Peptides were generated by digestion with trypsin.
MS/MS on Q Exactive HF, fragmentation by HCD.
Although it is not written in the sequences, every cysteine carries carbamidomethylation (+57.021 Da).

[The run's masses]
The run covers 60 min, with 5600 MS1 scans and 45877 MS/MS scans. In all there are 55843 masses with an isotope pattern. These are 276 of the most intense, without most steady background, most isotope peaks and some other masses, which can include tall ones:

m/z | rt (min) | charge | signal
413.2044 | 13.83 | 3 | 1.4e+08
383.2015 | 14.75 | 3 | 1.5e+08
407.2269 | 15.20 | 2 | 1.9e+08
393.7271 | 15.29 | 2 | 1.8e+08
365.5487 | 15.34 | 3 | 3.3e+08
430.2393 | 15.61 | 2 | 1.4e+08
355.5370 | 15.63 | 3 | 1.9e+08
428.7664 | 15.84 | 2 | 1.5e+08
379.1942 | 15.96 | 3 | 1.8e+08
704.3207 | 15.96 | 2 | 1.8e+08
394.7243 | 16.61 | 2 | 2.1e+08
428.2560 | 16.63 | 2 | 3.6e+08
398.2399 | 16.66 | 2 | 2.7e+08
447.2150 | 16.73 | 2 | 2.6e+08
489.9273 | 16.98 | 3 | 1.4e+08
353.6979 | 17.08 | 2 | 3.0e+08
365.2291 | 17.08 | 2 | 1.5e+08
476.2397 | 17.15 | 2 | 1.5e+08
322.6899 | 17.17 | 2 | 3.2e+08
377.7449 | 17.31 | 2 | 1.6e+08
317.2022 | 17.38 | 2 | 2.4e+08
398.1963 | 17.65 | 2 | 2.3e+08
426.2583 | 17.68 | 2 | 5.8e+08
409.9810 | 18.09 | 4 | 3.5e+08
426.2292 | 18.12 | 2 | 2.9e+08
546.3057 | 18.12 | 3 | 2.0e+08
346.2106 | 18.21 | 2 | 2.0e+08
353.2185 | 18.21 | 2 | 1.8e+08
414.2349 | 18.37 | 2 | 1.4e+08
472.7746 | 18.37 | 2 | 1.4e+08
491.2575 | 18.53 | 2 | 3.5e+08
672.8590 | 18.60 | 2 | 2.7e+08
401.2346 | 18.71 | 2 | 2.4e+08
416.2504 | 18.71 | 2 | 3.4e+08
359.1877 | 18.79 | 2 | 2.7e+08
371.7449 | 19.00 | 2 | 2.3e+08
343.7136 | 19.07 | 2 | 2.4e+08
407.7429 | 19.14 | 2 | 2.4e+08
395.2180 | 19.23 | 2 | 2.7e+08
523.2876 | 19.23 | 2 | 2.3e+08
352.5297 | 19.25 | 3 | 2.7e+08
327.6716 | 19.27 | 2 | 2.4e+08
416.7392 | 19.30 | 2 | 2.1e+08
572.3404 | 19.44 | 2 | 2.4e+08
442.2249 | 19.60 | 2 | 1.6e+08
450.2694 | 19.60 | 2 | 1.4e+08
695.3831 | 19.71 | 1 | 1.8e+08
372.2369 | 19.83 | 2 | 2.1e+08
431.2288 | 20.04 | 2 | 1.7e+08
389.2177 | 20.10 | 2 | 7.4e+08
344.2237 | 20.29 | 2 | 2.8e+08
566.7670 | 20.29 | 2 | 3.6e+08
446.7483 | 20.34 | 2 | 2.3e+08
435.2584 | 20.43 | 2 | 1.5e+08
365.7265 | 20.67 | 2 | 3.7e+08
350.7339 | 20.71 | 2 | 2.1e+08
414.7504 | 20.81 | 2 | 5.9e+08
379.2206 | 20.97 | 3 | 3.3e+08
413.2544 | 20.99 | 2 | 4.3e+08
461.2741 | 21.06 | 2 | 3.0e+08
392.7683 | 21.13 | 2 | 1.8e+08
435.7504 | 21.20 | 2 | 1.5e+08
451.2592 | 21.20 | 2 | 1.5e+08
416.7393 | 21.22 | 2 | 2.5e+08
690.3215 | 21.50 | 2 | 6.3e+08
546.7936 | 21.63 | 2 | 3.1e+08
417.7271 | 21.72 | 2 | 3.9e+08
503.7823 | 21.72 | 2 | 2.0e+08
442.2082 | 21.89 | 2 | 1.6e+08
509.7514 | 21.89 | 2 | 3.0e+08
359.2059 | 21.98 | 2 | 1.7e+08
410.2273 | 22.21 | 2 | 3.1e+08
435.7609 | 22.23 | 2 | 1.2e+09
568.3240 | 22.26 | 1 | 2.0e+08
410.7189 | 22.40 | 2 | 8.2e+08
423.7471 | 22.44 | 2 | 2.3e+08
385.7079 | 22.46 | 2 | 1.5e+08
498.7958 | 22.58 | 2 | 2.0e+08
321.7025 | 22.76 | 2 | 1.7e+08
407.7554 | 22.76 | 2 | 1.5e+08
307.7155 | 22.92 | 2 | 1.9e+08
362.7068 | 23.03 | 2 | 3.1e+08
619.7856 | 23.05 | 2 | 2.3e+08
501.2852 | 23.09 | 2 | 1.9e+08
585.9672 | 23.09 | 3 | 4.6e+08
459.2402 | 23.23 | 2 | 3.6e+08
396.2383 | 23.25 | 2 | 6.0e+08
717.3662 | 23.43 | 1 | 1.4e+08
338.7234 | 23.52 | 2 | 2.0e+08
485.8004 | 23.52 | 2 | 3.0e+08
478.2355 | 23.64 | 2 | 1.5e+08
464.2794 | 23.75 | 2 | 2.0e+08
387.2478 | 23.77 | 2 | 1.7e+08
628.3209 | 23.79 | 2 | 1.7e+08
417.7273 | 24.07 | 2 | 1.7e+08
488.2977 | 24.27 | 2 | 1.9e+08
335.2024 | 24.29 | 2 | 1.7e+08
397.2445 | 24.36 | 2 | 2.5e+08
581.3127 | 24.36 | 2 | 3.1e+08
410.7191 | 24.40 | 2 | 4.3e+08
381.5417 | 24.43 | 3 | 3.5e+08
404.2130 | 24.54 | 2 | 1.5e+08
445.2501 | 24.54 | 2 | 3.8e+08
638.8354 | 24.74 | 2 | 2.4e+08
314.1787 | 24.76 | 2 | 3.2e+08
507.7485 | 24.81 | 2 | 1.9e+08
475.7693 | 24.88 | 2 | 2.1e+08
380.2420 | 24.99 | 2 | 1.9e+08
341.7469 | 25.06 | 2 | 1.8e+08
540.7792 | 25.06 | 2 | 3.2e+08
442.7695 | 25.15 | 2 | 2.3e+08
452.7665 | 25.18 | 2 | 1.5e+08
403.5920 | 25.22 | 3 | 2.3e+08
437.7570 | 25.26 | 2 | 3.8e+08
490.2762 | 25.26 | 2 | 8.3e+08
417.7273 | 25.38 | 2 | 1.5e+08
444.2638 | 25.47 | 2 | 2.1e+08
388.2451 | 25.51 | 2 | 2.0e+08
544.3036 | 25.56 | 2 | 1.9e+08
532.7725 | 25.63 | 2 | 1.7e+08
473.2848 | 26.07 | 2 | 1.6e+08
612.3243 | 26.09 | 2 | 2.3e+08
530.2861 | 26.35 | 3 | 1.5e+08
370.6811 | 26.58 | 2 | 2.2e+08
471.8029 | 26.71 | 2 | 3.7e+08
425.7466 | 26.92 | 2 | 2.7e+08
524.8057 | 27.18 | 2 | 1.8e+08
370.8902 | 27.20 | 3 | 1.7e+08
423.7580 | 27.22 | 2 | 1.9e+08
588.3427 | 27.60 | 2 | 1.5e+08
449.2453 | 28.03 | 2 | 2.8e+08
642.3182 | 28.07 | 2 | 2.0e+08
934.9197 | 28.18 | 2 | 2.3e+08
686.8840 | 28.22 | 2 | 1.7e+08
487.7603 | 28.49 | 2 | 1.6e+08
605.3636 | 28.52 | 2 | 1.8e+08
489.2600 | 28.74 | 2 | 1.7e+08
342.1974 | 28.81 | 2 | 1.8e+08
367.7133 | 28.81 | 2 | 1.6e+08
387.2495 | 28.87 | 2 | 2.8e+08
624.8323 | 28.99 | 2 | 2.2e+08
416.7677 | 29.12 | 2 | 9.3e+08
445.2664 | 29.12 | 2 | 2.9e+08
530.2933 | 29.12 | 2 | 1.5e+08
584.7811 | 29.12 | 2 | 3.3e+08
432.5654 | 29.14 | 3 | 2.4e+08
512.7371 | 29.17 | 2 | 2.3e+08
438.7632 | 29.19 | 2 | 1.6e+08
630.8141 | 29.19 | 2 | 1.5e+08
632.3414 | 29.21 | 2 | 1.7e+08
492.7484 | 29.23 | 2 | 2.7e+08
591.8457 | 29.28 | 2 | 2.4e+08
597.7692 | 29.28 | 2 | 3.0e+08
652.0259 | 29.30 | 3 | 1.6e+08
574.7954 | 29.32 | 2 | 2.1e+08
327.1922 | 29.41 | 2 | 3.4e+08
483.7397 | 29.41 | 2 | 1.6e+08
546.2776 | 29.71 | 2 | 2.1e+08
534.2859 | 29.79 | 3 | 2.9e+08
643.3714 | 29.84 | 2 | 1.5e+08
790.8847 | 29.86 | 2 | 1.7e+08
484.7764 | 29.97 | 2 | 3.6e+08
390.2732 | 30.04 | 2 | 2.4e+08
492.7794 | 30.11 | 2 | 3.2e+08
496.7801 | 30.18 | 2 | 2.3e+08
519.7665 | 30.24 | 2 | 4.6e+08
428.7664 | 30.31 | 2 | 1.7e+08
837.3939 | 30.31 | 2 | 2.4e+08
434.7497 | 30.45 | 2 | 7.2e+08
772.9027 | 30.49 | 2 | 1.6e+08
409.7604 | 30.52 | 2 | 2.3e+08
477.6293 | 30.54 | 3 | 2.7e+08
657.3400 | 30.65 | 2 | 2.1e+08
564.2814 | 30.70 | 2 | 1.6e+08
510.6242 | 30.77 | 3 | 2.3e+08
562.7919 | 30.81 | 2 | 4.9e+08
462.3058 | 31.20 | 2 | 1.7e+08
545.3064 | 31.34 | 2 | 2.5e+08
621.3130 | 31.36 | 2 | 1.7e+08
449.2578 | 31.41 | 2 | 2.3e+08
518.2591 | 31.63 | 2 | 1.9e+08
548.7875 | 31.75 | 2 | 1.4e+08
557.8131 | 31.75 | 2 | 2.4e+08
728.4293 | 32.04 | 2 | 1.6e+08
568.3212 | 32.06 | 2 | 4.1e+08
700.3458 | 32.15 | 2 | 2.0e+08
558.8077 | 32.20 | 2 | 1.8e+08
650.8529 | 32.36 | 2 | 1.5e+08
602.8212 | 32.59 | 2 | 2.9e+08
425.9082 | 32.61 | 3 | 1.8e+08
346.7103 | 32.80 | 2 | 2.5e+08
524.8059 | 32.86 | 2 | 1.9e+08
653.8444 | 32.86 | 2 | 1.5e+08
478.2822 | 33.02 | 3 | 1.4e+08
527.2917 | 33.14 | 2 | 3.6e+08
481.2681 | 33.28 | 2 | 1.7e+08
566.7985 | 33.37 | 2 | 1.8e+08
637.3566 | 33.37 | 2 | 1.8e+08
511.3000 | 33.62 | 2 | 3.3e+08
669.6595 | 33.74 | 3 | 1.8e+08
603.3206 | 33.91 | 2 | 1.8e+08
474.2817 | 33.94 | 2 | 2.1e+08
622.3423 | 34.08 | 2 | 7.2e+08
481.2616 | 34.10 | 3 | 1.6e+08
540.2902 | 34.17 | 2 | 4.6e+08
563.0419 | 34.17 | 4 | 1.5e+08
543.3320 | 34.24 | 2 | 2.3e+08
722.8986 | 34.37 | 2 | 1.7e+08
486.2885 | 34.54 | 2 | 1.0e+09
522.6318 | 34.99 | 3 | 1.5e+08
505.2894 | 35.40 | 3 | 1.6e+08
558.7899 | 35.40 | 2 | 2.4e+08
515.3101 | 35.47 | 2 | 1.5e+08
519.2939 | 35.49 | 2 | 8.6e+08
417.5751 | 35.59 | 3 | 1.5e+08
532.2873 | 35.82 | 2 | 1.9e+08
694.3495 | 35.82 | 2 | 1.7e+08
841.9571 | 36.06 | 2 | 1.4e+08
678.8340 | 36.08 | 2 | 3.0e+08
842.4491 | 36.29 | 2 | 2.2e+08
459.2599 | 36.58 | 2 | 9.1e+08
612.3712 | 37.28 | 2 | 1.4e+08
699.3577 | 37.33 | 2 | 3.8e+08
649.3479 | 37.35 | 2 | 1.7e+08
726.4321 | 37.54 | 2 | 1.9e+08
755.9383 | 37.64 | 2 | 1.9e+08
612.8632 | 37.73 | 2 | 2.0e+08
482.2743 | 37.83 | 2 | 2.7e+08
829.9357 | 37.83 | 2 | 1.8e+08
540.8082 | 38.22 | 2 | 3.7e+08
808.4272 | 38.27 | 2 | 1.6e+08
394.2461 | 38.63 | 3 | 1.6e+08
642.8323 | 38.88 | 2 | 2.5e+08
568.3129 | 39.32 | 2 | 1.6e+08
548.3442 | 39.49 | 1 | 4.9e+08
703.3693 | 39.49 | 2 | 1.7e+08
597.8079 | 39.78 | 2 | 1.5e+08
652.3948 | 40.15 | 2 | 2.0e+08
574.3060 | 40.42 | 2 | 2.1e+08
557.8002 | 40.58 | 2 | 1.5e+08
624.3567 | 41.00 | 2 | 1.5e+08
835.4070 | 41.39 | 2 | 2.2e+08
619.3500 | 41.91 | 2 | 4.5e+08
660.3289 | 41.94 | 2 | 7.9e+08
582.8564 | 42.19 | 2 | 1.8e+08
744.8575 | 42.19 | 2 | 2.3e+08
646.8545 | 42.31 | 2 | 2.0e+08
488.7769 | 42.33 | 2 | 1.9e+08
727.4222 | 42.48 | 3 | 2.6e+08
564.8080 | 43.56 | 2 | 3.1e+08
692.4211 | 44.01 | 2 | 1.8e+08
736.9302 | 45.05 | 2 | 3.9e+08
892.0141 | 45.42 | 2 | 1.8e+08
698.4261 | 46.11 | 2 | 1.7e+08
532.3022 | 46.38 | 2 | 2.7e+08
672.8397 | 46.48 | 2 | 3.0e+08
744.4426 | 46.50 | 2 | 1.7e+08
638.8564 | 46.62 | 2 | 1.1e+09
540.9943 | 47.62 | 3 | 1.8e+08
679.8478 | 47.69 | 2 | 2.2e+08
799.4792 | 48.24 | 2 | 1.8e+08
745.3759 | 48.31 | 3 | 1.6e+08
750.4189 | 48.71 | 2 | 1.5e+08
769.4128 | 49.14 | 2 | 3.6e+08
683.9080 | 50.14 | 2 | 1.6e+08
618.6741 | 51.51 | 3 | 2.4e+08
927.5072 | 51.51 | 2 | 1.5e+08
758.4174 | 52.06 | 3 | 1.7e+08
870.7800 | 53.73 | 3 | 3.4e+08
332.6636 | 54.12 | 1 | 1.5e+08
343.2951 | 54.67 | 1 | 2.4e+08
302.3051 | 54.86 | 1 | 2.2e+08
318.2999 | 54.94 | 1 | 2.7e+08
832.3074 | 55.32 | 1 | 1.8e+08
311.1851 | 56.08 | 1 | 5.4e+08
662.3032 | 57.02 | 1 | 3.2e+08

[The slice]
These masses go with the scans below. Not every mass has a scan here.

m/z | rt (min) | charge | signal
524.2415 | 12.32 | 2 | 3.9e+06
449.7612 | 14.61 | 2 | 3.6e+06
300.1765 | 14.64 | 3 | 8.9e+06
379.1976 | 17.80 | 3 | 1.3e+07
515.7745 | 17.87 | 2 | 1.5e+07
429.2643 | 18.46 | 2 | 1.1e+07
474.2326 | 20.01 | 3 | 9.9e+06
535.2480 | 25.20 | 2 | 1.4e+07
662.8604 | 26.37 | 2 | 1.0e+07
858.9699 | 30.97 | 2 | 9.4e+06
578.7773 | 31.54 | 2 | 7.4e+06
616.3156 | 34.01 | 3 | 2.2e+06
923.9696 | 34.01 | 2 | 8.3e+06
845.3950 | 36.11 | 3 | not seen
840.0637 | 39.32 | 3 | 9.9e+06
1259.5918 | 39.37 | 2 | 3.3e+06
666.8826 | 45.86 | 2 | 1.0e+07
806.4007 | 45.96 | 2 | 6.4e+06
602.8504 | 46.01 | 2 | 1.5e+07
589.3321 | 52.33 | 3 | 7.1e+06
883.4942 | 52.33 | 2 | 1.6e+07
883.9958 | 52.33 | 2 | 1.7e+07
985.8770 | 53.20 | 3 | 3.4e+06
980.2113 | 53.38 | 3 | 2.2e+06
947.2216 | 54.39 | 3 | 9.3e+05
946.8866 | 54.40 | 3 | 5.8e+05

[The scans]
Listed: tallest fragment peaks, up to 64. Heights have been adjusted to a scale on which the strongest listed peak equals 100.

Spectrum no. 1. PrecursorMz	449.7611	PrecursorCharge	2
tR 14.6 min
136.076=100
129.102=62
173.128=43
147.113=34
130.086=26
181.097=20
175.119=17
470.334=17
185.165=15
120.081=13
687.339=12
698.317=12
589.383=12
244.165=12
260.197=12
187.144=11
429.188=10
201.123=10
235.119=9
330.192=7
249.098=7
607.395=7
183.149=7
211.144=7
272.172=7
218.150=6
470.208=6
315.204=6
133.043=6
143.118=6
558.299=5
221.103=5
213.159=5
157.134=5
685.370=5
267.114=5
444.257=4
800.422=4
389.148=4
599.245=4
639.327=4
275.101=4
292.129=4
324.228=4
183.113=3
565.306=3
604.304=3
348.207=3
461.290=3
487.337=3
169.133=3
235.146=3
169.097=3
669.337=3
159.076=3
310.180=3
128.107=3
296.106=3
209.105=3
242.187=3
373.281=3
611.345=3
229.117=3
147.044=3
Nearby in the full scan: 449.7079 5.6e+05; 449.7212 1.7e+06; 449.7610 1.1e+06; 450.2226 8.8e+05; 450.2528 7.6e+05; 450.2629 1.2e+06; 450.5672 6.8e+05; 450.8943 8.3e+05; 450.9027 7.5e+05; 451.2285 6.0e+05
Top hit: YQHPILK
How sure: 99%
Peaks accounted for: 136.076 immonium Y | 129.102 y1-H2O | 147.113 y1 | 130.086 y1-NH3 | 470.334 y4 | 260.197 y2 | 429.188 b3 | 607.395 y5 | 639.327 b5 | 275.101 b2-NH3 | 292.129 b2 | 324.228 internal-PIL | 461.290 internal-HPIL | 242.187 y2-H2O | 373.281 y3

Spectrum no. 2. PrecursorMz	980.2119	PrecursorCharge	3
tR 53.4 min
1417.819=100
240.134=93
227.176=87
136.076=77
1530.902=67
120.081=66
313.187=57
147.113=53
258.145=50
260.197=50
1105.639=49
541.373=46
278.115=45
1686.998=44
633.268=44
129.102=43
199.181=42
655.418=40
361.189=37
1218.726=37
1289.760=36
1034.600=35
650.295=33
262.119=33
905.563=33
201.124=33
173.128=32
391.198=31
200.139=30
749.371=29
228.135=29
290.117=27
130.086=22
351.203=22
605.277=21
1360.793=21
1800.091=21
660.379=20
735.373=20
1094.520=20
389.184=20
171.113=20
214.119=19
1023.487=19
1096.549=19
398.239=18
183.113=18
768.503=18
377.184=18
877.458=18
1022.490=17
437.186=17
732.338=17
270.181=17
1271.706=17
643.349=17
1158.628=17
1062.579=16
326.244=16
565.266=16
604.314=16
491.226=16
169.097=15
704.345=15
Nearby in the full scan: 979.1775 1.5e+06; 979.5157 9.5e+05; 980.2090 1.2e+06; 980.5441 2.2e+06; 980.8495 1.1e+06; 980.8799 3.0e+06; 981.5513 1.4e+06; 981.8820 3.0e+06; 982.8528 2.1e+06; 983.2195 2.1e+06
Top hit: VTGMFNVYNILGVIGAALAEHINPAIIK
How sure: 99%
Peaks accounted for: 1417.819 y14 | 240.134 b3-H2O | 227.176 internal-IL | 136.076 immonium Y | 1530.902 y15 | 120.081 immonium F | 313.187 internal-IGAA | 147.113 y1 | 258.145 b3 | 260.197 y2 | 1105.639 y10 | 541.373 y5 | 278.115 internal-YN | 1686.998 y17 | 633.268 b6-NH3 | 129.102 y1-H2O | 199.181 internal-IL-CO | 655.418 y6 | 361.189 a4 | 1218.726 y11 | 1289.760 y12 | 1034.600 y9 | 650.295 b6 | 262.119 internal-FN | 905.563 y8 | 201.124 b2 | 173.128 a2 | 391.198 internal-YNI | 200.139 internal-NI-CO | 749.371 b7 | 228.135 internal-NI | 290.117 internal-TGM | 130.086 y1-NH3 | 1360.793 y13 | 1800.091 y18 | 389.184 b4 | 171.113 internal-LG | 214.119 internal-NV | 398.239 internal-NILG | 183.113 b2-H2O | 768.503 y7 | 377.184 internal-NVY | 437.186 internal-TGMF | 732.338 b7-NH3 | 270.181 internal-LGV | 491.226 internal-NVYN | 169.097 internal-PA

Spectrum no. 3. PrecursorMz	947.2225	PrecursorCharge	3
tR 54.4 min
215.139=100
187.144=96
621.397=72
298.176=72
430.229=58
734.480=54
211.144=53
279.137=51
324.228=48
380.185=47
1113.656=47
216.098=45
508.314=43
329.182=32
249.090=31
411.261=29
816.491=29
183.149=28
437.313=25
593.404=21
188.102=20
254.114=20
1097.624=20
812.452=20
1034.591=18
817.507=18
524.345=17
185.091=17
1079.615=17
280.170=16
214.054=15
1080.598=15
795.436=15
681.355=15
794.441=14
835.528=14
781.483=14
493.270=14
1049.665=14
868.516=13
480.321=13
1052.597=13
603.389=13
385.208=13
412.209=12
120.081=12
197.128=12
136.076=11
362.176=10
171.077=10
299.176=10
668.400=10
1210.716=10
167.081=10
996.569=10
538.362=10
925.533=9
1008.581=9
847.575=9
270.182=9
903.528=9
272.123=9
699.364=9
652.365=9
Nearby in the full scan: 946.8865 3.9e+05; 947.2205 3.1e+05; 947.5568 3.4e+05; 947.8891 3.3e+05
Top hit: TLNTPTAILTALSTTLLPLSPLIITM(+15.99)L selected as M+1
How sure: 99%
Peaks accounted for: 215.139 b2 | 187.144 a2 | 621.397 internal-PLSPLI | 298.176 internal-PLS | 430.229 b4 | 211.144 internal-LP | 279.137 y2 | 324.228 internal-LLP | 380.185 y3 | 1113.656 y10 | 216.098 internal-NT | 508.314 internal-PLSPL | 329.182 b3 | 249.090 internal-TM(+15.99) | 411.261 internal-LPLS | 816.491 y7 | 183.149 internal-LP-CO | 437.313 internal-LLPL | 188.102 internal-NT-CO | 1097.624 b11 | 812.452 b8 | 185.091 internal-SP | 1079.615 b11-H2O | 1080.598 b11-NH3 | 681.355 b7-H2O | 794.441 b8-H2O | 493.270 y4 | 1049.665 y10-CH4SO | 197.128 b2-H2O | 362.176 y3-H2O | 1210.716 b12 | 167.081 internal-SP-H2O | 538.362 internal-PLIIT | 925.533 b9 | 1008.581 b10-H2O | 903.528 y8 | 699.364 b7

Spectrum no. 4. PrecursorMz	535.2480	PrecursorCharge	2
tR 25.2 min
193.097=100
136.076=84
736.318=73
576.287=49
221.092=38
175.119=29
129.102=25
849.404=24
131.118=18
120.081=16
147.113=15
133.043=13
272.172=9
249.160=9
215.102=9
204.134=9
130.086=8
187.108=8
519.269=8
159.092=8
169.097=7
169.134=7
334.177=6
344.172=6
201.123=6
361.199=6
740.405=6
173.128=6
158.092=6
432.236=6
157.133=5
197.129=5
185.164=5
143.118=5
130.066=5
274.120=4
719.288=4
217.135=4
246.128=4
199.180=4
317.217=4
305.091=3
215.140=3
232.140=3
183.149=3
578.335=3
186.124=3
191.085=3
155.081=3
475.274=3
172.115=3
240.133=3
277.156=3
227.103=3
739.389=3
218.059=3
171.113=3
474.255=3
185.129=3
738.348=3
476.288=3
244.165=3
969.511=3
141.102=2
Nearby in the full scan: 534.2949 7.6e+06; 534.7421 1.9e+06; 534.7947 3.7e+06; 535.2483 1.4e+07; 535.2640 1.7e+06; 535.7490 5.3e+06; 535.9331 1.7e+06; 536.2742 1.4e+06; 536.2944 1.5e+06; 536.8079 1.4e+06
Top hit: GYLCGSAWR
How sure: 99%
Peaks accounted for: 193.097 a2 | 136.076 immonium Y | 736.318 y6 | 576.287 y5 | 221.092 b2 | 175.119 y1 | 849.404 y7 | 133.043 immonium C(cam) | 249.160 internal-YL-CO | 519.269 y4 | 159.092 immonium W | 334.177 b3 | 344.172 y2-NH3 | 361.199 y2 | 158.092 y1-NH3 | 432.236 y3 | 274.120 internal-LC | 719.288 y6-NH3 | 246.128 internal-LC-CO | 305.091 internal-CGS | 277.156 internal-YL | 218.059 internal-CG

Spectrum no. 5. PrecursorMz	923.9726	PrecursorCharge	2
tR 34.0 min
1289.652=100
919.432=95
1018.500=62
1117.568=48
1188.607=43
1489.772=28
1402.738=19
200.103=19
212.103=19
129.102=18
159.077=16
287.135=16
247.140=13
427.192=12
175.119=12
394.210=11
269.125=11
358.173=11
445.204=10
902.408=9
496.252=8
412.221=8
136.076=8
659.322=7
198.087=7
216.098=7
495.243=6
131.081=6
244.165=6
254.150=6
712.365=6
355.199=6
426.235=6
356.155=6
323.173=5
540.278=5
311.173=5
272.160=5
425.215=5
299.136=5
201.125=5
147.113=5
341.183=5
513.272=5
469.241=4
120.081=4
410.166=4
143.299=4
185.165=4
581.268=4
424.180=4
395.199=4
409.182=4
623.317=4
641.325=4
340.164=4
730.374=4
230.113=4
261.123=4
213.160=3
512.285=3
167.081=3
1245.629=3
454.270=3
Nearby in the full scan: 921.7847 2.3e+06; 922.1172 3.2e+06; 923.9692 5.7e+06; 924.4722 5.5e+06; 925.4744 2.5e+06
Top hit: ASAQSITAVVPYYAYSR
How sure: 99%
Peaks accounted for: 1289.652 y11 | 919.432 y7 | 1018.500 y8 | 1117.568 y9 | 1489.772 y13 | 1402.738 y12 | 200.103 internal-AQ | 212.103 b3-H2O | 159.077 b2 | 287.135 internal-SAQ | 427.192 b5-H2O | 175.119 y1 | 269.125 internal-SAQ-H2O | 358.173 b4 | 445.204 b5 | 902.408 y7-NH3 | 496.252 y4 | 136.076 immonium Y | 659.322 y5 | 198.087 internal-QS-H2O | 216.098 internal-QS | 131.081 a2 | 254.150 internal-TAV-H2O | 712.365 b8-H2O | 540.278 b6-H2O | 272.160 internal-TAV | 425.215 y3 | 201.125 internal-SI | 641.325 b7-H2O | 340.164 b4-H2O | 730.374 b8 | 230.113 b3 | 261.123 internal-PY

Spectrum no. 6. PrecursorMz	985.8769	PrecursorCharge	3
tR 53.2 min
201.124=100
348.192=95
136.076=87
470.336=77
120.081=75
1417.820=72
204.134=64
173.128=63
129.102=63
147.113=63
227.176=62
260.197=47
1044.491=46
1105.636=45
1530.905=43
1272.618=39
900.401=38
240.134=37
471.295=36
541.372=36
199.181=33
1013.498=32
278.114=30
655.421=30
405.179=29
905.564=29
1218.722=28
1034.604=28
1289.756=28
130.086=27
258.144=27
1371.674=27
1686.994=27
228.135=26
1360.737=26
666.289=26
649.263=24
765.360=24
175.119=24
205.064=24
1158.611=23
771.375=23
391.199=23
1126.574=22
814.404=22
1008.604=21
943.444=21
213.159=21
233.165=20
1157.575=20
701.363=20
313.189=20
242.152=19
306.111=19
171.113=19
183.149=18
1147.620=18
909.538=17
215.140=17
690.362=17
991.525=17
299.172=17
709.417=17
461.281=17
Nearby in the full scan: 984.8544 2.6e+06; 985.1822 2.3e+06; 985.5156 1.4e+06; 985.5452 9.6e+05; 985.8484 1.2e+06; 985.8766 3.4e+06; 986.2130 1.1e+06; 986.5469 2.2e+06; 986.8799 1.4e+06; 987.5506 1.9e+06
Top hit: VTGM(+15.99)FNVYNILGVIGAALAEHINPAIIK selected as M+1
How sure: 95%
Peaks accounted for: 201.124 b2 | 136.076 immonium Y | 120.081 immonium F | 1417.820 y14 | 173.128 a2 | 129.102 y1-H2O | 147.113 y1 | 227.176 internal-IL | 260.197 y2 | 1105.636 y10 | 1530.905 y15 | 240.134 b3-H2O | 541.372 y5 | 199.181 internal-IL-CO | 278.114 internal-YN | 655.421 y6 | 405.179 b4 | 905.564 y8 | 1218.722 y11 | 1034.604 y9 | 1289.756 y12 | 130.086 y1-NH3 | 258.144 b3 | 1686.994 y17 | 228.135 internal-NI | 666.289 b6 | 649.263 b6-NH3 | 765.360 b7 | 205.064 internal-GM(+15.99) | 391.199 internal-YNI | 213.159 internal-VI | 701.363 b7-CH4SO | 313.189 internal-IGAA | 242.152 internal-IGA | 306.111 internal-TGM(+15.99) | 171.113 internal-LG | 709.417 y14++

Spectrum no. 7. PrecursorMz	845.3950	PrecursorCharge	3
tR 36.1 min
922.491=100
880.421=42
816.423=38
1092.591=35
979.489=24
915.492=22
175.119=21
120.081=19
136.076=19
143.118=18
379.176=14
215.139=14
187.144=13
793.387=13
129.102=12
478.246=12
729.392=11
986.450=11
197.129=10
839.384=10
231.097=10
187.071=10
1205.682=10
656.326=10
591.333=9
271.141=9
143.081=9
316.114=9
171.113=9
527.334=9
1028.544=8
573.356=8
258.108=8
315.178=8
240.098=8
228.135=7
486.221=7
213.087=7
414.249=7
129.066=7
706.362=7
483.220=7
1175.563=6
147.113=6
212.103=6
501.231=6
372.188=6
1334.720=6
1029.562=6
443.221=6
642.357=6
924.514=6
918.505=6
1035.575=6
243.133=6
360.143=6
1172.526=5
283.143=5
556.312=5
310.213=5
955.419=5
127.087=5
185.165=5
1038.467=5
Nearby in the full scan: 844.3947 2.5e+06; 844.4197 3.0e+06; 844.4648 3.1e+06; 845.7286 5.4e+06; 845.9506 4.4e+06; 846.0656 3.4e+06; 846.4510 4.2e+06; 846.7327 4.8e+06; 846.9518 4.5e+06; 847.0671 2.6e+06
Top hit: AAQTESFGYTEEQLVSSDIVGM(+15.99)R
How sure: 99%
Peaks accounted for: 880.421 y8 | 816.423 y8-CH4SO | 979.489 y9 | 915.492 y9-CH4SO | 175.119 y1 | 120.081 immonium F | 136.076 immonium Y | 379.176 y3 | 793.387 y7 | 478.246 y4 | 729.392 y7-CH4SO | 591.333 y5 | 271.141 b3 | 143.081 b2 | 527.334 y5-CH4SO | 315.178 y3-CH4SO | 414.249 y4-CH4SO | 706.362 y6 | 483.220 b5-H2O | 501.231 b5 | 372.188 b4 | 642.357 y6-CH4SO | 360.143 internal-TEE | 955.419 b9

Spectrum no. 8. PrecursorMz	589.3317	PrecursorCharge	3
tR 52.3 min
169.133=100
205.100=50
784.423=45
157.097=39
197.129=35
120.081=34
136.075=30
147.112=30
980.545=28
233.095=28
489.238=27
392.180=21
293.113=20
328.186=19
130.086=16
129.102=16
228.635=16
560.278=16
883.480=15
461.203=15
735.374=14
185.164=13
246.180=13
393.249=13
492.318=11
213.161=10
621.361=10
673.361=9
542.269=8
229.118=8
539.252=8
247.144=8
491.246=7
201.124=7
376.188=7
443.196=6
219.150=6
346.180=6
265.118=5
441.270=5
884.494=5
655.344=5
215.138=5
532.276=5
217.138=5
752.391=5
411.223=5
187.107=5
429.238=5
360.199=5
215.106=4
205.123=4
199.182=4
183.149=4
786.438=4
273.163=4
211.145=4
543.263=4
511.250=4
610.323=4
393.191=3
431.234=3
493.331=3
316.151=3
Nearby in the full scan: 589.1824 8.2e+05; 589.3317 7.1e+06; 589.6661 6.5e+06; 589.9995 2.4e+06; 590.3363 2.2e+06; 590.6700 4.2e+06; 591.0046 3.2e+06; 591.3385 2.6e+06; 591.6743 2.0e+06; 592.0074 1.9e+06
Top hit: TMLDVLLPVYEVFVK
How sure: 99%
Peaks accounted for: 205.100 a2 | 784.423 y6 | 197.129 y3++ | 120.081 immonium F | 136.075 immonium Y | 147.112 y1 | 980.545 y8 | 233.095 b2 | 392.180 internal-VYE | 293.113 internal-YE | 328.186 internal-LDV | 130.086 y1-NH3 | 129.102 y1-H2O | 560.278 b5 | 883.480 b8 | 461.203 b4 | 735.374 internal-PVYEVF | 185.164 internal-VL-CO | 246.180 y2 | 393.249 y3 | 492.318 y4 | 213.161 internal-VL | 621.361 y5 | 673.361 b6 | 542.269 b5-H2O | 229.118 internal-LD | 539.252 internal-YEVF | 247.144 internal-VF | 491.246 internal-VYEV | 201.124 internal-LD-CO | 376.188 internal-EVF | 443.196 b4-H2O | 219.150 internal-VF-CO | 346.180 b3 | 265.118 internal-YE-CO | 441.270 internal-LDVL | 655.344 b6-H2O | 532.276 a5 | 183.149 internal-LP-CO | 786.438 b7 | 211.145 internal-LP

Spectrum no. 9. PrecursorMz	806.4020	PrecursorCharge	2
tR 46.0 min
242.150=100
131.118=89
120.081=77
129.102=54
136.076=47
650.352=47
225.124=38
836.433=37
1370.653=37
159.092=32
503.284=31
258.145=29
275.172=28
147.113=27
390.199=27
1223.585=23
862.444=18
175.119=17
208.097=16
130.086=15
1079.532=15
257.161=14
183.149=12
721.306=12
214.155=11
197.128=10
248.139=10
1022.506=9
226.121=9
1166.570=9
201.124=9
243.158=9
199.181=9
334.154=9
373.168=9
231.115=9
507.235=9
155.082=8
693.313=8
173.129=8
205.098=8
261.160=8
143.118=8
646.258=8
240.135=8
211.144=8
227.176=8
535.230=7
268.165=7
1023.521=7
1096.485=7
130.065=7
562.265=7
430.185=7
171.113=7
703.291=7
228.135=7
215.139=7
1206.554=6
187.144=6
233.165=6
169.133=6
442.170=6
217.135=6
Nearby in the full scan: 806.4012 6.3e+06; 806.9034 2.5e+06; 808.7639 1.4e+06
Top hit: IQFGSGWWFLDQK
How sure: 99%
Peaks accounted for: 242.150 b2 | 120.081 immonium F | 129.102 y1-H2O | 650.352 y5 | 225.124 b2-NH3 | 836.433 y6 | 1370.653 y11 | 159.092 immonium W | 503.284 y4 | 258.145 y2-NH3 | 275.172 y2 | 147.113 y1 | 390.199 y3 | 1223.585 y10 | 130.086 y1-NH3 | 1079.532 y8 | 257.161 y2-H2O | 214.155 a2 | 1022.506 y7 | 1166.570 y9 | 334.154 internal-WF | 373.168 y3-NH3 | 205.098 internal-FG | 261.160 internal-FL | 562.265 internal-WFLD | 430.185 internal-GWW | 1206.554 y10-NH3 | 233.165 internal-FL-CO

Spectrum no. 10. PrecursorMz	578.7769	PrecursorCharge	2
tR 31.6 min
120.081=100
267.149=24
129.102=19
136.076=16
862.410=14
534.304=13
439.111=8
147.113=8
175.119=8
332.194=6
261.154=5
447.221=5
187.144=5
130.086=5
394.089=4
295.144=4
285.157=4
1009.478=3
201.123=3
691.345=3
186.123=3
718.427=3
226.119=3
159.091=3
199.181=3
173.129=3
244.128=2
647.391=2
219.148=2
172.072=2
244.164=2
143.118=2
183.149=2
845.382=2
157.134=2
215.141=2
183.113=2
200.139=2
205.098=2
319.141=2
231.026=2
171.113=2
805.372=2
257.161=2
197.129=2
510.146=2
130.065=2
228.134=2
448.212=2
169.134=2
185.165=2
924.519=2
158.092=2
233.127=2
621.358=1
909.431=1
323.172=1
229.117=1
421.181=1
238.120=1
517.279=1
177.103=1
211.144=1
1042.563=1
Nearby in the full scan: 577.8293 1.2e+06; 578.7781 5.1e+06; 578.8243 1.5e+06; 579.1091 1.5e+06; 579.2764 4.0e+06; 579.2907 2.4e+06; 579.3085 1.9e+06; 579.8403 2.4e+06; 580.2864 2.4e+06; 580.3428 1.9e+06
Top hit: FFGNLMDANK
How sure: 99%
Peaks accounted for: 120.081 immonium F | 267.149 a2 | 129.102 y1-H2O | 862.410 y8 | 147.113 y1 | 332.194 y3 | 261.154 y2 | 447.221 y4 | 130.086 y1-NH3 | 295.144 b2 | 285.157 internal-GNL | 1009.478 y9 | 691.345 y6 | 244.128 y2-NH3 | 172.072 internal-GN | 845.382 y8-NH3 | 200.139 internal-NL-CO | 205.098 internal-FG | 319.141 internal-FGN | 228.134 internal-NL | 177.103 internal-FG-CO

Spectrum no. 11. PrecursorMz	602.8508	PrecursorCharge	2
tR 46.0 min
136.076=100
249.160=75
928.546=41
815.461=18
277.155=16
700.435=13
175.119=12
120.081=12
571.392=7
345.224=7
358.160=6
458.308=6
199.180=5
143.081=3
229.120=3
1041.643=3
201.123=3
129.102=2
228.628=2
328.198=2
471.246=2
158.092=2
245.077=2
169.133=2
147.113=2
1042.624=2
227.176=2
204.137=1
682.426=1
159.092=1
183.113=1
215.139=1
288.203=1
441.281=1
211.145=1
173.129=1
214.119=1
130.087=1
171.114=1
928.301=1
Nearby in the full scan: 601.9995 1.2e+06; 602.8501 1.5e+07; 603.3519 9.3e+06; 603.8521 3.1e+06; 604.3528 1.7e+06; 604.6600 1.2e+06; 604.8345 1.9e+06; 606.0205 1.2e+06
Top hit: YLIDEPKKAK
How sure: 95%
Peaks accounted for: 136.076 immonium Y | 249.160 a2 | 928.546 y8 | 815.461 y7 | 277.155 b2 | 700.435 y6 | 571.392 y5 | 358.160 internal-IDE | 199.180 internal-LI-CO | 229.120 internal-ID | 201.123 y2-NH3 | 129.102 y1-H2O | 471.246 internal-LIDE | 245.077 internal-DE | 147.113 y1 | 227.176 internal-LI | 682.426 y6-H2O | 130.087 y1-NH3

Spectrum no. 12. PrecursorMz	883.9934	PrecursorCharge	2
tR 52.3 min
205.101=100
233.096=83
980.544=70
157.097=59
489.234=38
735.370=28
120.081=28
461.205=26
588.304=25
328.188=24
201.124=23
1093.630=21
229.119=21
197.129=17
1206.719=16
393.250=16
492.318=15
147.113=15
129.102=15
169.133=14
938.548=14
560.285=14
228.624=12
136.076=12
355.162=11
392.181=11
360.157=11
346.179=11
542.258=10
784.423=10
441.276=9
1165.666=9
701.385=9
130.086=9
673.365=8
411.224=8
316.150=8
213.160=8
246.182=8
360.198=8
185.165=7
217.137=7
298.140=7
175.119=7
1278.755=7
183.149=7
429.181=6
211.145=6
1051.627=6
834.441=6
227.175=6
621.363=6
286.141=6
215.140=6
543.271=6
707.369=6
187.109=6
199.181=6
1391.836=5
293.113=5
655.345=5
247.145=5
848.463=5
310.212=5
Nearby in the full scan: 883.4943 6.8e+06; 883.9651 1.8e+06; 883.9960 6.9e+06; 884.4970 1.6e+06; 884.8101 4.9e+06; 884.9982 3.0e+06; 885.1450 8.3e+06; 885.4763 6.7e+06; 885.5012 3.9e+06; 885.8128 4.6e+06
Top hit: TMLDVLLPVYEVFVK selected as M+1
How sure: 99%
Peaks accounted for: 205.101 a2 | 233.096 b2 | 980.544 y8 | 489.234 internal-PVYE | 735.370 internal-PVYEVF | 120.081 immonium F | 461.205 b4 | 588.304 internal-PVYEV | 328.188 internal-LDV | 201.124 internal-LD-CO | 1093.630 y9 | 229.119 internal-LD | 197.129 internal-PV | 1206.719 y10 | 393.250 y3 | 492.318 y4 | 147.113 y1 | 129.102 y1-H2O | 169.133 internal-PV-CO | 136.076 immonium Y | 392.181 internal-VYE | 360.157 internal-MLD | 346.179 b3 | 542.258 b5-H2O | 784.423 y6 | 130.086 y1-NH3 | 673.365 b6 | 213.160 internal-VL | 246.182 y2 | 185.165 internal-VL-CO | 183.149 internal-LP-CO | 211.145 internal-LP | 227.175 internal-LL | 621.363 y5 | 199.181 internal-LL-CO | 293.113 internal-YE | 655.345 b6-H2O | 247.145 internal-VF | 310.212 internal-LPV

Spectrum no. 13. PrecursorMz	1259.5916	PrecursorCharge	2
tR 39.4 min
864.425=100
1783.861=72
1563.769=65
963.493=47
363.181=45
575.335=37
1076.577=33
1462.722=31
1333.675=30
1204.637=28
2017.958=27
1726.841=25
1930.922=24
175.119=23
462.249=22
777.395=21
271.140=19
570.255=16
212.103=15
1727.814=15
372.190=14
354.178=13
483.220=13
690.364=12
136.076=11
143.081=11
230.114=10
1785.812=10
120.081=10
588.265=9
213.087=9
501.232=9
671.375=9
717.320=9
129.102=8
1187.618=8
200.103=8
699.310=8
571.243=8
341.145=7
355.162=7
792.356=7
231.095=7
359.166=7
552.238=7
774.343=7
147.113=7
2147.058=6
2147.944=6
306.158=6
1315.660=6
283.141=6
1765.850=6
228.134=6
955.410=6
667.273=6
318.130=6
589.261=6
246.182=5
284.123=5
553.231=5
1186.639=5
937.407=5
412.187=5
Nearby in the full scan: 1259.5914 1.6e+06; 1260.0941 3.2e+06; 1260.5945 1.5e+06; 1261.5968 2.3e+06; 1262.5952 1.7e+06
Against scan 7, this peptide measures about 15.99 Da lighter. The peaks in common include that scan's b2, b3, b4, b5, b9 and y1. Shifted by that mass: scan 7's y3 to 363.181, y4 to 462.249, y5 to 575.335, y6 to 690.364, y7 to 777.395.
Top hit: AAQTESFGYTEEQLVSSDIVGMR
How sure: 99%
Peaks accounted for: 864.425 y8 | 1783.861 y16 | 1563.769 y14 | 963.493 y9 | 363.181 y3 | 575.335 y5 | 1076.577 y10 | 1462.722 y13 | 1333.675 y12 | 1204.637 y11 | 2017.958 y18 | 1726.841 y15 | 1930.922 y17 | 175.119 y1 | 462.249 y4 | 777.395 y7 | 271.140 b3 | 570.255 b6-H2O | 212.103 internal-QT-H2O | 372.190 b4 | 354.178 b4-H2O | 483.220 b5-H2O | 690.364 y6 | 136.076 immonium Y | 143.081 b2 | 230.114 internal-QT | 120.081 immonium F | 588.265 b6 | 501.232 b5 | 717.320 b7-H2O | 1187.618 y11-NH3 | 200.103 internal-AQ | 355.162 b4-NH3 | 792.356 b8 | 774.343 b8-H2O | 306.158 y2 | 1315.660 y12-H2O | 1765.850 y16-H2O | 955.410 b9 | 318.130 internal-TES | 937.407 b9-H2O

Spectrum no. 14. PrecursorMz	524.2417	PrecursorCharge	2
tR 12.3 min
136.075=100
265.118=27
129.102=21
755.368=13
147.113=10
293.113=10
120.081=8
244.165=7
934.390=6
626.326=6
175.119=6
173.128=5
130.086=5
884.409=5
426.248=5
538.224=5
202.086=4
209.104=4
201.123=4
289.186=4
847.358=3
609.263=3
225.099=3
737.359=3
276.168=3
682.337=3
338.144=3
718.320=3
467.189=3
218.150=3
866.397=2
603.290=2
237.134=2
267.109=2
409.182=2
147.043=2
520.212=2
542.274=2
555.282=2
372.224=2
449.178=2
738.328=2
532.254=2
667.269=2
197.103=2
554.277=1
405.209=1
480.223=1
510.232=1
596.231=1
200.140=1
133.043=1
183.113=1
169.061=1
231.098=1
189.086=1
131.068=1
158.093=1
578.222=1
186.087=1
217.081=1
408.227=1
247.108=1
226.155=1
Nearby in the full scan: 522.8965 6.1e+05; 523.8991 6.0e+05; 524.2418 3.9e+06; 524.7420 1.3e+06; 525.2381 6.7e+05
Top hit: ISEDACGAPK
How sure: 99%
Peaks accounted for: 129.102 y1-H2O | 147.113 y1 | 244.165 y2 | 934.390 y9 | 173.128 a2 | 130.086 y1-NH3 | 201.123 b2 | 847.358 y8 | 718.320 y7 | 603.290 y6 | 372.224 y4 | 532.254 y5 | 133.043 immonium C(cam) | 183.113 b2-H2O | 226.155 y2-H2O

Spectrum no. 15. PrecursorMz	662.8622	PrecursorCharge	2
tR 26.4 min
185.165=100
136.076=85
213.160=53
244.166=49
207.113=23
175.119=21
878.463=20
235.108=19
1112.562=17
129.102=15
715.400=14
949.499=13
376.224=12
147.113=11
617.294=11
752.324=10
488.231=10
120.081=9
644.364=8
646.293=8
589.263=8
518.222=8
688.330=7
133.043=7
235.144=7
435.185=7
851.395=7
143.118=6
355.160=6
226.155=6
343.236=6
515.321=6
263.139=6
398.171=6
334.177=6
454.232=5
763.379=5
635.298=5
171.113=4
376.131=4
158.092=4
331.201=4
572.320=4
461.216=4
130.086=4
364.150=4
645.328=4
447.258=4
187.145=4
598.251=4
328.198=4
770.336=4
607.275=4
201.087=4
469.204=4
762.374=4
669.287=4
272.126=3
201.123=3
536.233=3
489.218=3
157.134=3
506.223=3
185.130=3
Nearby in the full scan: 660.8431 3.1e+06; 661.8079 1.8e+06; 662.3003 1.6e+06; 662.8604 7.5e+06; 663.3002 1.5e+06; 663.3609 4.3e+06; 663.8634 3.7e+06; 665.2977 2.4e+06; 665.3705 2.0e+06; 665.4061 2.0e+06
Top hit: IVYAYAEATVPK
How sure: 99%
Peaks accounted for: 185.165 a2 | 136.076 immonium Y | 213.160 b2 | 244.166 y2 | 207.113 internal-YA-CO | 878.463 y8 | 235.108 internal-YA | 1112.562 y10 | 129.102 y1-H2O | 715.400 y7 | 949.499 y9 | 376.224 b3 | 147.113 y1 | 644.364 y6 | 235.144 internal-VY-CO | 435.185 internal-AYAE | 226.155 y2-H2O | 343.236 y3 | 515.321 y5 | 263.139 internal-VY | 398.171 internal-YAY | 334.177 internal-VYA | 130.086 y1-NH3 | 364.150 internal-YAE | 447.258 b4 | 201.087 internal-AE | 272.126 internal-AEA | 201.123 internal-TV

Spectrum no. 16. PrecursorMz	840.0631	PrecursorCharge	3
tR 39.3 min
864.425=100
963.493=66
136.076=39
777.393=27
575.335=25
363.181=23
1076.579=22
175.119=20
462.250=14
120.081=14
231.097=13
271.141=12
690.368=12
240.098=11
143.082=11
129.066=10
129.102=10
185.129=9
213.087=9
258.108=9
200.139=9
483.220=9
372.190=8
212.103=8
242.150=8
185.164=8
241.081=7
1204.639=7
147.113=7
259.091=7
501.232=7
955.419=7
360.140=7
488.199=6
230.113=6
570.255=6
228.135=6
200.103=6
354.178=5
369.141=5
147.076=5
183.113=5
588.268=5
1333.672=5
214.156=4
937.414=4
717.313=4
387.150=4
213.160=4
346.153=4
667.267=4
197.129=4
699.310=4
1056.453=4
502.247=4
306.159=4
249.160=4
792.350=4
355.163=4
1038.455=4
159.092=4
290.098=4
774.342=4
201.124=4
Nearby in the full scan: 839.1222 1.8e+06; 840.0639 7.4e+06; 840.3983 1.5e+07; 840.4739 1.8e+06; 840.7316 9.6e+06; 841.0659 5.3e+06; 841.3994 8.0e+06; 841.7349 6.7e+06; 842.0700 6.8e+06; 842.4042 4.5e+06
The same neutral mass as scan 13, in a different charge state and at about the same time. Recurring here: that scan's y5, y6, y7, y8, y9, y10, y11 and y12.
Top hit: AAQTESFGYTEEQLVSSDIVGMR
How sure: 99%
Peaks accounted for: 864.425 y8 | 963.493 y9 | 136.076 immonium Y | 777.393 y7 | 575.335 y5 | 363.181 y3 | 1076.579 y10 | 175.119 y1 | 462.250 y4 | 120.081 immonium F | 231.097 internal-TE | 271.141 b3 | 690.368 y6 | 240.098 internal-EQ-H2O | 143.082 b2 | 213.087 internal-TE-H2O | 258.108 internal-EQ | 483.220 b5-H2O | 372.190 b4 | 212.103 internal-QT-H2O | 242.150 internal-QL | 185.164 internal-LV-CO | 241.081 internal-EE-H2O | 1204.639 y11 | 259.091 internal-EE | 501.232 b5 | 955.419 b9 | 360.140 internal-TEE | 488.199 internal-TEEQ | 230.113 internal-QT | 570.255 b6-H2O | 200.103 internal-AQ | 354.178 b4-H2O | 369.141 internal-EEQ-H2O | 588.268 b6 | 1333.672 y12 | 214.156 internal-QL-CO | 937.414 b9-H2O | 717.313 b7-H2O | 387.150 internal-EEQ | 213.160 internal-LV | 346.153 y3-NH3 | 306.159 y2 | 792.350 b8 | 355.163 b4-NH3 | 1038.455 b10-H2O | 290.098 internal-SSD | 774.342 b8-H2O

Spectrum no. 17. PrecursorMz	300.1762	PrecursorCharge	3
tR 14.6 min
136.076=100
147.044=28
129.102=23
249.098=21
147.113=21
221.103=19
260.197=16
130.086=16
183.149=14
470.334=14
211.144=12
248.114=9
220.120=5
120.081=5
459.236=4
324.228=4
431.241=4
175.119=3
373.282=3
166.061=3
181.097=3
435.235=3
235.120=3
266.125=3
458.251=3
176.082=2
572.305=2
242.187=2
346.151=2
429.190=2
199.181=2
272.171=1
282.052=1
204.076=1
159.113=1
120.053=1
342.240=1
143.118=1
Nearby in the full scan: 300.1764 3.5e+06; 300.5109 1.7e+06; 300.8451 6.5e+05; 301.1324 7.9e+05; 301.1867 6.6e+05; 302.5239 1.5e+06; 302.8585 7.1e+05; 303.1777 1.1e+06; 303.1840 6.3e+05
Same neutral mass as scan 1, in a different charge state and at about the same time. Shared peaks include that scan's b3, y1, y2, y3 and y4.
Top hit: YQHPILK
How sure: 99%
Peaks accounted for: 136.076 immonium Y | 129.102 y1-H2O | 147.113 y1 | 260.197 y2 | 130.086 y1-NH3 | 183.149 internal-PI-CO | 470.334 y4 | 211.144 internal-PI | 324.228 internal-PIL | 373.282 y3 | 235.120 internal-HP | 266.125 internal-QH | 242.187 y2-H2O | 429.190 b3

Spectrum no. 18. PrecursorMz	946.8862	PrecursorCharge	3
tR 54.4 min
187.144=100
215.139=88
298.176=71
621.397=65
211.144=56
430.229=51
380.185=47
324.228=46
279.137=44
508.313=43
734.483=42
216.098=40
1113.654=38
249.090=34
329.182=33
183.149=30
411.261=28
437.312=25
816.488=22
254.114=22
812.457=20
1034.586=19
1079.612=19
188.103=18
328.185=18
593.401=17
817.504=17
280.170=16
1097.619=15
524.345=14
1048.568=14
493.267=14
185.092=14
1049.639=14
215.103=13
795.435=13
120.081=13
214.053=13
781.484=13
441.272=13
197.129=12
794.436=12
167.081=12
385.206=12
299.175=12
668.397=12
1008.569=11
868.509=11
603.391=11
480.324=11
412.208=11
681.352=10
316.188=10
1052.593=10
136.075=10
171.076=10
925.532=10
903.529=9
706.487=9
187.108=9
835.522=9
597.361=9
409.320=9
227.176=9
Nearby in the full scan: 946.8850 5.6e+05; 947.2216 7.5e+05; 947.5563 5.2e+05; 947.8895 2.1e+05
Top hit: TLNTPTAILTALSTTLLPLSPLIITM(+15.99)L
How sure: 90%
Peaks accounted for: 187.144 a2 | 215.139 b2 | 298.176 internal-PLS | 621.397 internal-PLSPLI | 430.229 b4 | 380.185 y3 | 324.228 internal-LLP | 279.137 y2 | 508.313 internal-PLSPL | 1113.654 y10 | 329.182 b3 | 411.261 internal-LPLS | 437.312 internal-LLPL | 816.488 y7 | 812.457 b8 | 1079.612 b11-H2O | 1097.619 b11 | 493.267 y4 | 197.129 b2-H2O | 794.436 b8-H2O | 1008.569 b10-H2O | 681.352 b7-H2O | 316.188 y3-CH4SO | 925.532 b9 | 903.529 y8 | 597.361 internal-PTAILT

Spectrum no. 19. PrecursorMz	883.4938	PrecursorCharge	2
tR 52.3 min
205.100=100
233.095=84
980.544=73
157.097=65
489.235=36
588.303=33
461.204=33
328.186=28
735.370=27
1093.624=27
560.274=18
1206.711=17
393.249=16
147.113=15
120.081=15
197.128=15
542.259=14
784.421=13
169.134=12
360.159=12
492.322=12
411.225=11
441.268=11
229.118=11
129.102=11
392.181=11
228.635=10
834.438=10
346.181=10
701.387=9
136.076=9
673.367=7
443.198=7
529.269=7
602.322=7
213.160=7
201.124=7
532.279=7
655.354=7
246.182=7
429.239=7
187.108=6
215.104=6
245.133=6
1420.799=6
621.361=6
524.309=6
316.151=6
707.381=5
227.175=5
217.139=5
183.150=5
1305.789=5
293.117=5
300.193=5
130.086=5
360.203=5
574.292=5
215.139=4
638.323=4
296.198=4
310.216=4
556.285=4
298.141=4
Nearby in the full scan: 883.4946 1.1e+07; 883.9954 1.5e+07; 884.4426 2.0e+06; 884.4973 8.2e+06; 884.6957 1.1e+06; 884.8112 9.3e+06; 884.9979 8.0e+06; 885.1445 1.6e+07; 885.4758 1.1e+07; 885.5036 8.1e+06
Same neutral mass as scan 8, at another charge and at about the same time. Recurring here: that scan's b6, y1, y2, y3, y4, y5, y6 and y8.
Top hit: TMLDVLLPVYEVFVK
How sure: 99%
Peaks accounted for: 205.100 a2 | 233.095 b2 | 980.544 y8 | 489.235 internal-PVYE | 588.303 internal-PVYEV | 461.204 b4 | 328.186 internal-LDV | 735.370 internal-PVYEVF | 1093.624 y9 | 560.274 b5 | 1206.711 y10 | 393.249 y3 | 147.113 y1 | 120.081 immonium F | 197.128 internal-PV | 542.259 b5-H2O | 784.421 y6 | 169.134 internal-PV-CO | 360.159 internal-MLD | 492.322 y4 | 441.268 internal-LDVL | 229.118 internal-LD | 129.102 y1-H2O | 392.181 internal-VYE | 346.181 b3 | 136.076 immonium Y | 673.367 b6 | 443.198 b4-H2O | 213.160 internal-VL | 201.124 internal-LD-CO | 532.279 a5 | 655.354 b6-H2O | 246.182 y2 | 187.108 internal-DV-CO | 215.104 internal-DV | 245.133 internal-ML | 1420.799 y12 | 621.361 y5 | 227.175 internal-LL | 217.139 internal-ML-CO | 1305.789 y11 | 130.086 y1-NH3

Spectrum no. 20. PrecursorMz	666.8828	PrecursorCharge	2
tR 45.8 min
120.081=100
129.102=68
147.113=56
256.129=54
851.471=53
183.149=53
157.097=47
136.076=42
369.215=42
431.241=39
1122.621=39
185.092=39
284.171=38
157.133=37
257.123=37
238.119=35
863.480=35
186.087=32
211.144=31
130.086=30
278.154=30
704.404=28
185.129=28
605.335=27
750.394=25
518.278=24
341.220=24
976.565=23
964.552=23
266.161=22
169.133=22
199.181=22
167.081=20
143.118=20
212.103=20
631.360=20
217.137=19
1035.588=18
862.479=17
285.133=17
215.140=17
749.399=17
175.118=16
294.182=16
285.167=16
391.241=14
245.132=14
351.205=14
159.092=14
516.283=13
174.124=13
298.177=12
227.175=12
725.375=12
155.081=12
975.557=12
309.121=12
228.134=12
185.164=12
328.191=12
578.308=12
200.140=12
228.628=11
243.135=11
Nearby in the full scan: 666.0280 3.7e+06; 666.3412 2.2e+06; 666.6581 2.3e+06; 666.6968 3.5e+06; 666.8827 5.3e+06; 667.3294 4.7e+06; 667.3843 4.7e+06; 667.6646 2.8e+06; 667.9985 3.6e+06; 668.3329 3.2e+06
Top hit: LPSALFVIDVMK
How sure: 99%
Peaks accounted for: 120.081 immonium F | 129.102 y1-H2O | 147.113 y1 | 256.129 internal-PSA | 851.471 y7 | 183.149 a2 | 369.215 b4 | 1122.621 y10 | 238.119 internal-PSA-H2O | 211.144 b2 | 130.086 y1-NH3 | 278.154 y2 | 704.404 y6 | 605.335 y5 | 341.220 a4 | 964.552 y8 | 1035.588 y9 | 351.205 b4-H2O | 516.283 internal-PSALF | 298.177 b3

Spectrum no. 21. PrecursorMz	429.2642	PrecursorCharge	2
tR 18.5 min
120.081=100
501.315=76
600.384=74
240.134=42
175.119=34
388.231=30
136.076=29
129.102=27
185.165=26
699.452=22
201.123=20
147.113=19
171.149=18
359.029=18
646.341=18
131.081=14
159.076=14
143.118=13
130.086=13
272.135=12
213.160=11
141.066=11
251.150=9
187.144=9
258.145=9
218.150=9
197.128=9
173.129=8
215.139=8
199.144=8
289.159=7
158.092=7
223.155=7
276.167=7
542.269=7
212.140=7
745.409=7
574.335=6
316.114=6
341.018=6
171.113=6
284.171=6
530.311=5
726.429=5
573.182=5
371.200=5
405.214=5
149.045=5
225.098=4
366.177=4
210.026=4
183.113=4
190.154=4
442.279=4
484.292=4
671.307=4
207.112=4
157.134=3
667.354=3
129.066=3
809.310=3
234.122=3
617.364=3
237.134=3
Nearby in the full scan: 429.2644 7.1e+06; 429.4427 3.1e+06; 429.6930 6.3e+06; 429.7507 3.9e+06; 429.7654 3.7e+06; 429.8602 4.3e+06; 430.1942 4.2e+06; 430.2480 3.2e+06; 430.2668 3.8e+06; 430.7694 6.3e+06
Top hit: GTVVLVNR
How sure: 98%
Peaks accounted for: 501.315 y4 | 600.384 y5 | 240.134 b3-H2O | 175.119 y1 | 388.231 y3 | 185.165 internal-VL-CO | 699.452 y6 | 201.123 internal-TV | 171.149 internal-VV-CO | 131.081 a2 | 159.076 b2 | 272.135 y2-NH3 | 213.160 internal-VL | 141.066 b2-H2O | 258.145 b3 | 173.129 internal-TV-CO | 199.144 internal-VV | 289.159 y2 | 158.092 y1-NH3 | 371.200 y3-NH3 | 183.113 internal-TV-H2O | 484.292 y4-NH3

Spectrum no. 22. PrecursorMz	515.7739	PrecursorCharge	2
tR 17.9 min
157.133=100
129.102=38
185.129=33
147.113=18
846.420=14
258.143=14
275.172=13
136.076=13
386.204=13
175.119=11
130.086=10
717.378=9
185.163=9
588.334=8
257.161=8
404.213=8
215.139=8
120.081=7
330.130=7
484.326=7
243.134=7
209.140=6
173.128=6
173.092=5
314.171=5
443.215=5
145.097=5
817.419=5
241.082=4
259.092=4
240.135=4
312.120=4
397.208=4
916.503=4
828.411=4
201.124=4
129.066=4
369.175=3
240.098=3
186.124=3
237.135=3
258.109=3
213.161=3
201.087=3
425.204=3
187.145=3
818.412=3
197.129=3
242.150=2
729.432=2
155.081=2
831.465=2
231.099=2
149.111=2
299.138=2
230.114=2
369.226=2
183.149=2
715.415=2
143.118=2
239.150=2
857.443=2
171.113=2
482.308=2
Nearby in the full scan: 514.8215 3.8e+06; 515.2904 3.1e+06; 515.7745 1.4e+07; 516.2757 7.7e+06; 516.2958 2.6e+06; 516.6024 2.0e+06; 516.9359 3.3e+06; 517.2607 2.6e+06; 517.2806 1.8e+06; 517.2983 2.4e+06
Top hit: ALEEAIEQK
How sure: 99%
Peaks accounted for: 157.133 a2 | 129.102 y1-H2O | 185.129 b2 | 147.113 y1 | 846.420 y7 | 258.143 y2-NH3 | 275.172 y2 | 386.204 y3-H2O | 130.086 y1-NH3 | 717.378 y6 | 588.334 y5 | 257.161 y2-H2O | 404.213 y3 | 215.139 internal-LE-CO | 330.130 internal-EEA | 243.134 internal-LE | 173.092 internal-EA-CO | 314.171 b3 | 443.215 b4 | 241.082 internal-EE-H2O | 259.092 internal-EE | 312.120 internal-EEA-H2O | 828.411 y7-H2O | 240.098 internal-EQ-H2O | 258.109 internal-EQ | 201.087 internal-EA | 425.204 b4-H2O | 231.099 internal-EE-CO | 230.114 internal-EQ-CO

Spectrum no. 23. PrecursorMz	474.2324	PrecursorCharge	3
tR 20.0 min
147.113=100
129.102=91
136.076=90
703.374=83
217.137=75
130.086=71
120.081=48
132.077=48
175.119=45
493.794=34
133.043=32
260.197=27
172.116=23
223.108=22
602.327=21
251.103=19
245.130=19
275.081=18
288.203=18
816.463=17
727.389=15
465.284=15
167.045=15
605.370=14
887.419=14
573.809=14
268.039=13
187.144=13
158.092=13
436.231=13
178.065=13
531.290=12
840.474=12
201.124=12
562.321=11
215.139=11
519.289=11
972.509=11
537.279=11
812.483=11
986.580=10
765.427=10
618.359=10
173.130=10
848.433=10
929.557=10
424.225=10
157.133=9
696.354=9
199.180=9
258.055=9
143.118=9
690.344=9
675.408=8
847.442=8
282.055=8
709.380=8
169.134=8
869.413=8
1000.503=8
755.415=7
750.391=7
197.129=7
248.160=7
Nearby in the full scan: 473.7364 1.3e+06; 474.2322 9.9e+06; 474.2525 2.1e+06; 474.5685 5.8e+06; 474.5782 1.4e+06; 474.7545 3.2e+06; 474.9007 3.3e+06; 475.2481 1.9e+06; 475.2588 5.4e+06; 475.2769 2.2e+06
Top hit: NCCGPARPFTIK
How sure: 99%
Peaks accounted for: 147.113 y1 | 129.102 y1-H2O | 130.086 y1-NH3 | 120.081 immonium F | 493.794 y9++ | 133.043 immonium C(cam) | 260.197 y2 | 275.081 b2 | 465.284 y8++ | 605.370 y5 | 573.809 y10++ | 986.580 y9 | 929.557 y8 | 258.055 b2-NH3

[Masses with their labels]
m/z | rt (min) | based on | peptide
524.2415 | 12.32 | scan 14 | ISEDACGAPK
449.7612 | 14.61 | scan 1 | YQHPILK
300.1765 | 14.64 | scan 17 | YQHPILK
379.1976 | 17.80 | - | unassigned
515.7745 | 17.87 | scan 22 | ALEEAIEQK
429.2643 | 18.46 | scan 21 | GTVVLVNR
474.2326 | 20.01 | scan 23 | NCCGPARPFTIK
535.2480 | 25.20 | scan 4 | GYLCGSAWR
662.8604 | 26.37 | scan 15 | IVYAYAEATVPK
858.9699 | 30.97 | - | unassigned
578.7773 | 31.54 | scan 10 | FFGNLMDANK
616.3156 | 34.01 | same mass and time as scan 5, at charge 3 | ASAQSITAVVPYYAYSR
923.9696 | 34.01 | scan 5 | ASAQSITAVVPYYAYSR
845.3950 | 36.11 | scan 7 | AAQTESFGYTEEQLVSSDIVGM(+15.99)R
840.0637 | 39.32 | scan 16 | AAQTESFGYTEEQLVSSDIVGMR
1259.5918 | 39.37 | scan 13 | AAQTESFGYTEEQLVSSDIVGMR
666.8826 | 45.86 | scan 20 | LPSALFVIDVMK
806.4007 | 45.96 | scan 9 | IQFGSGWWFLDQK
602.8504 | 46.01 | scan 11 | YLIDEPKKAK
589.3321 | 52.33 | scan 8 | TMLDVLLPVYEVFVK
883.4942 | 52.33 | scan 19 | TMLDVLLPVYEVFVK
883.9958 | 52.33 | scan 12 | TMLDVLLPVYEVFVK selected as M+1
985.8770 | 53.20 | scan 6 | VTGM(+15.99)FNVYNILGVIGAALAEHINPAIIK selected as M+1
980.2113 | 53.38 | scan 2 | VTGMFNVYNILGVIGAALAEHINPAIIK
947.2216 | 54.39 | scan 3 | TLNTPTAILTALSTTLLPLSPLIITM(+15.99)L selected as M+1
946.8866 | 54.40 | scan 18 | TLNTPTAILTALSTTLLPLSPLIITM(+15.99)L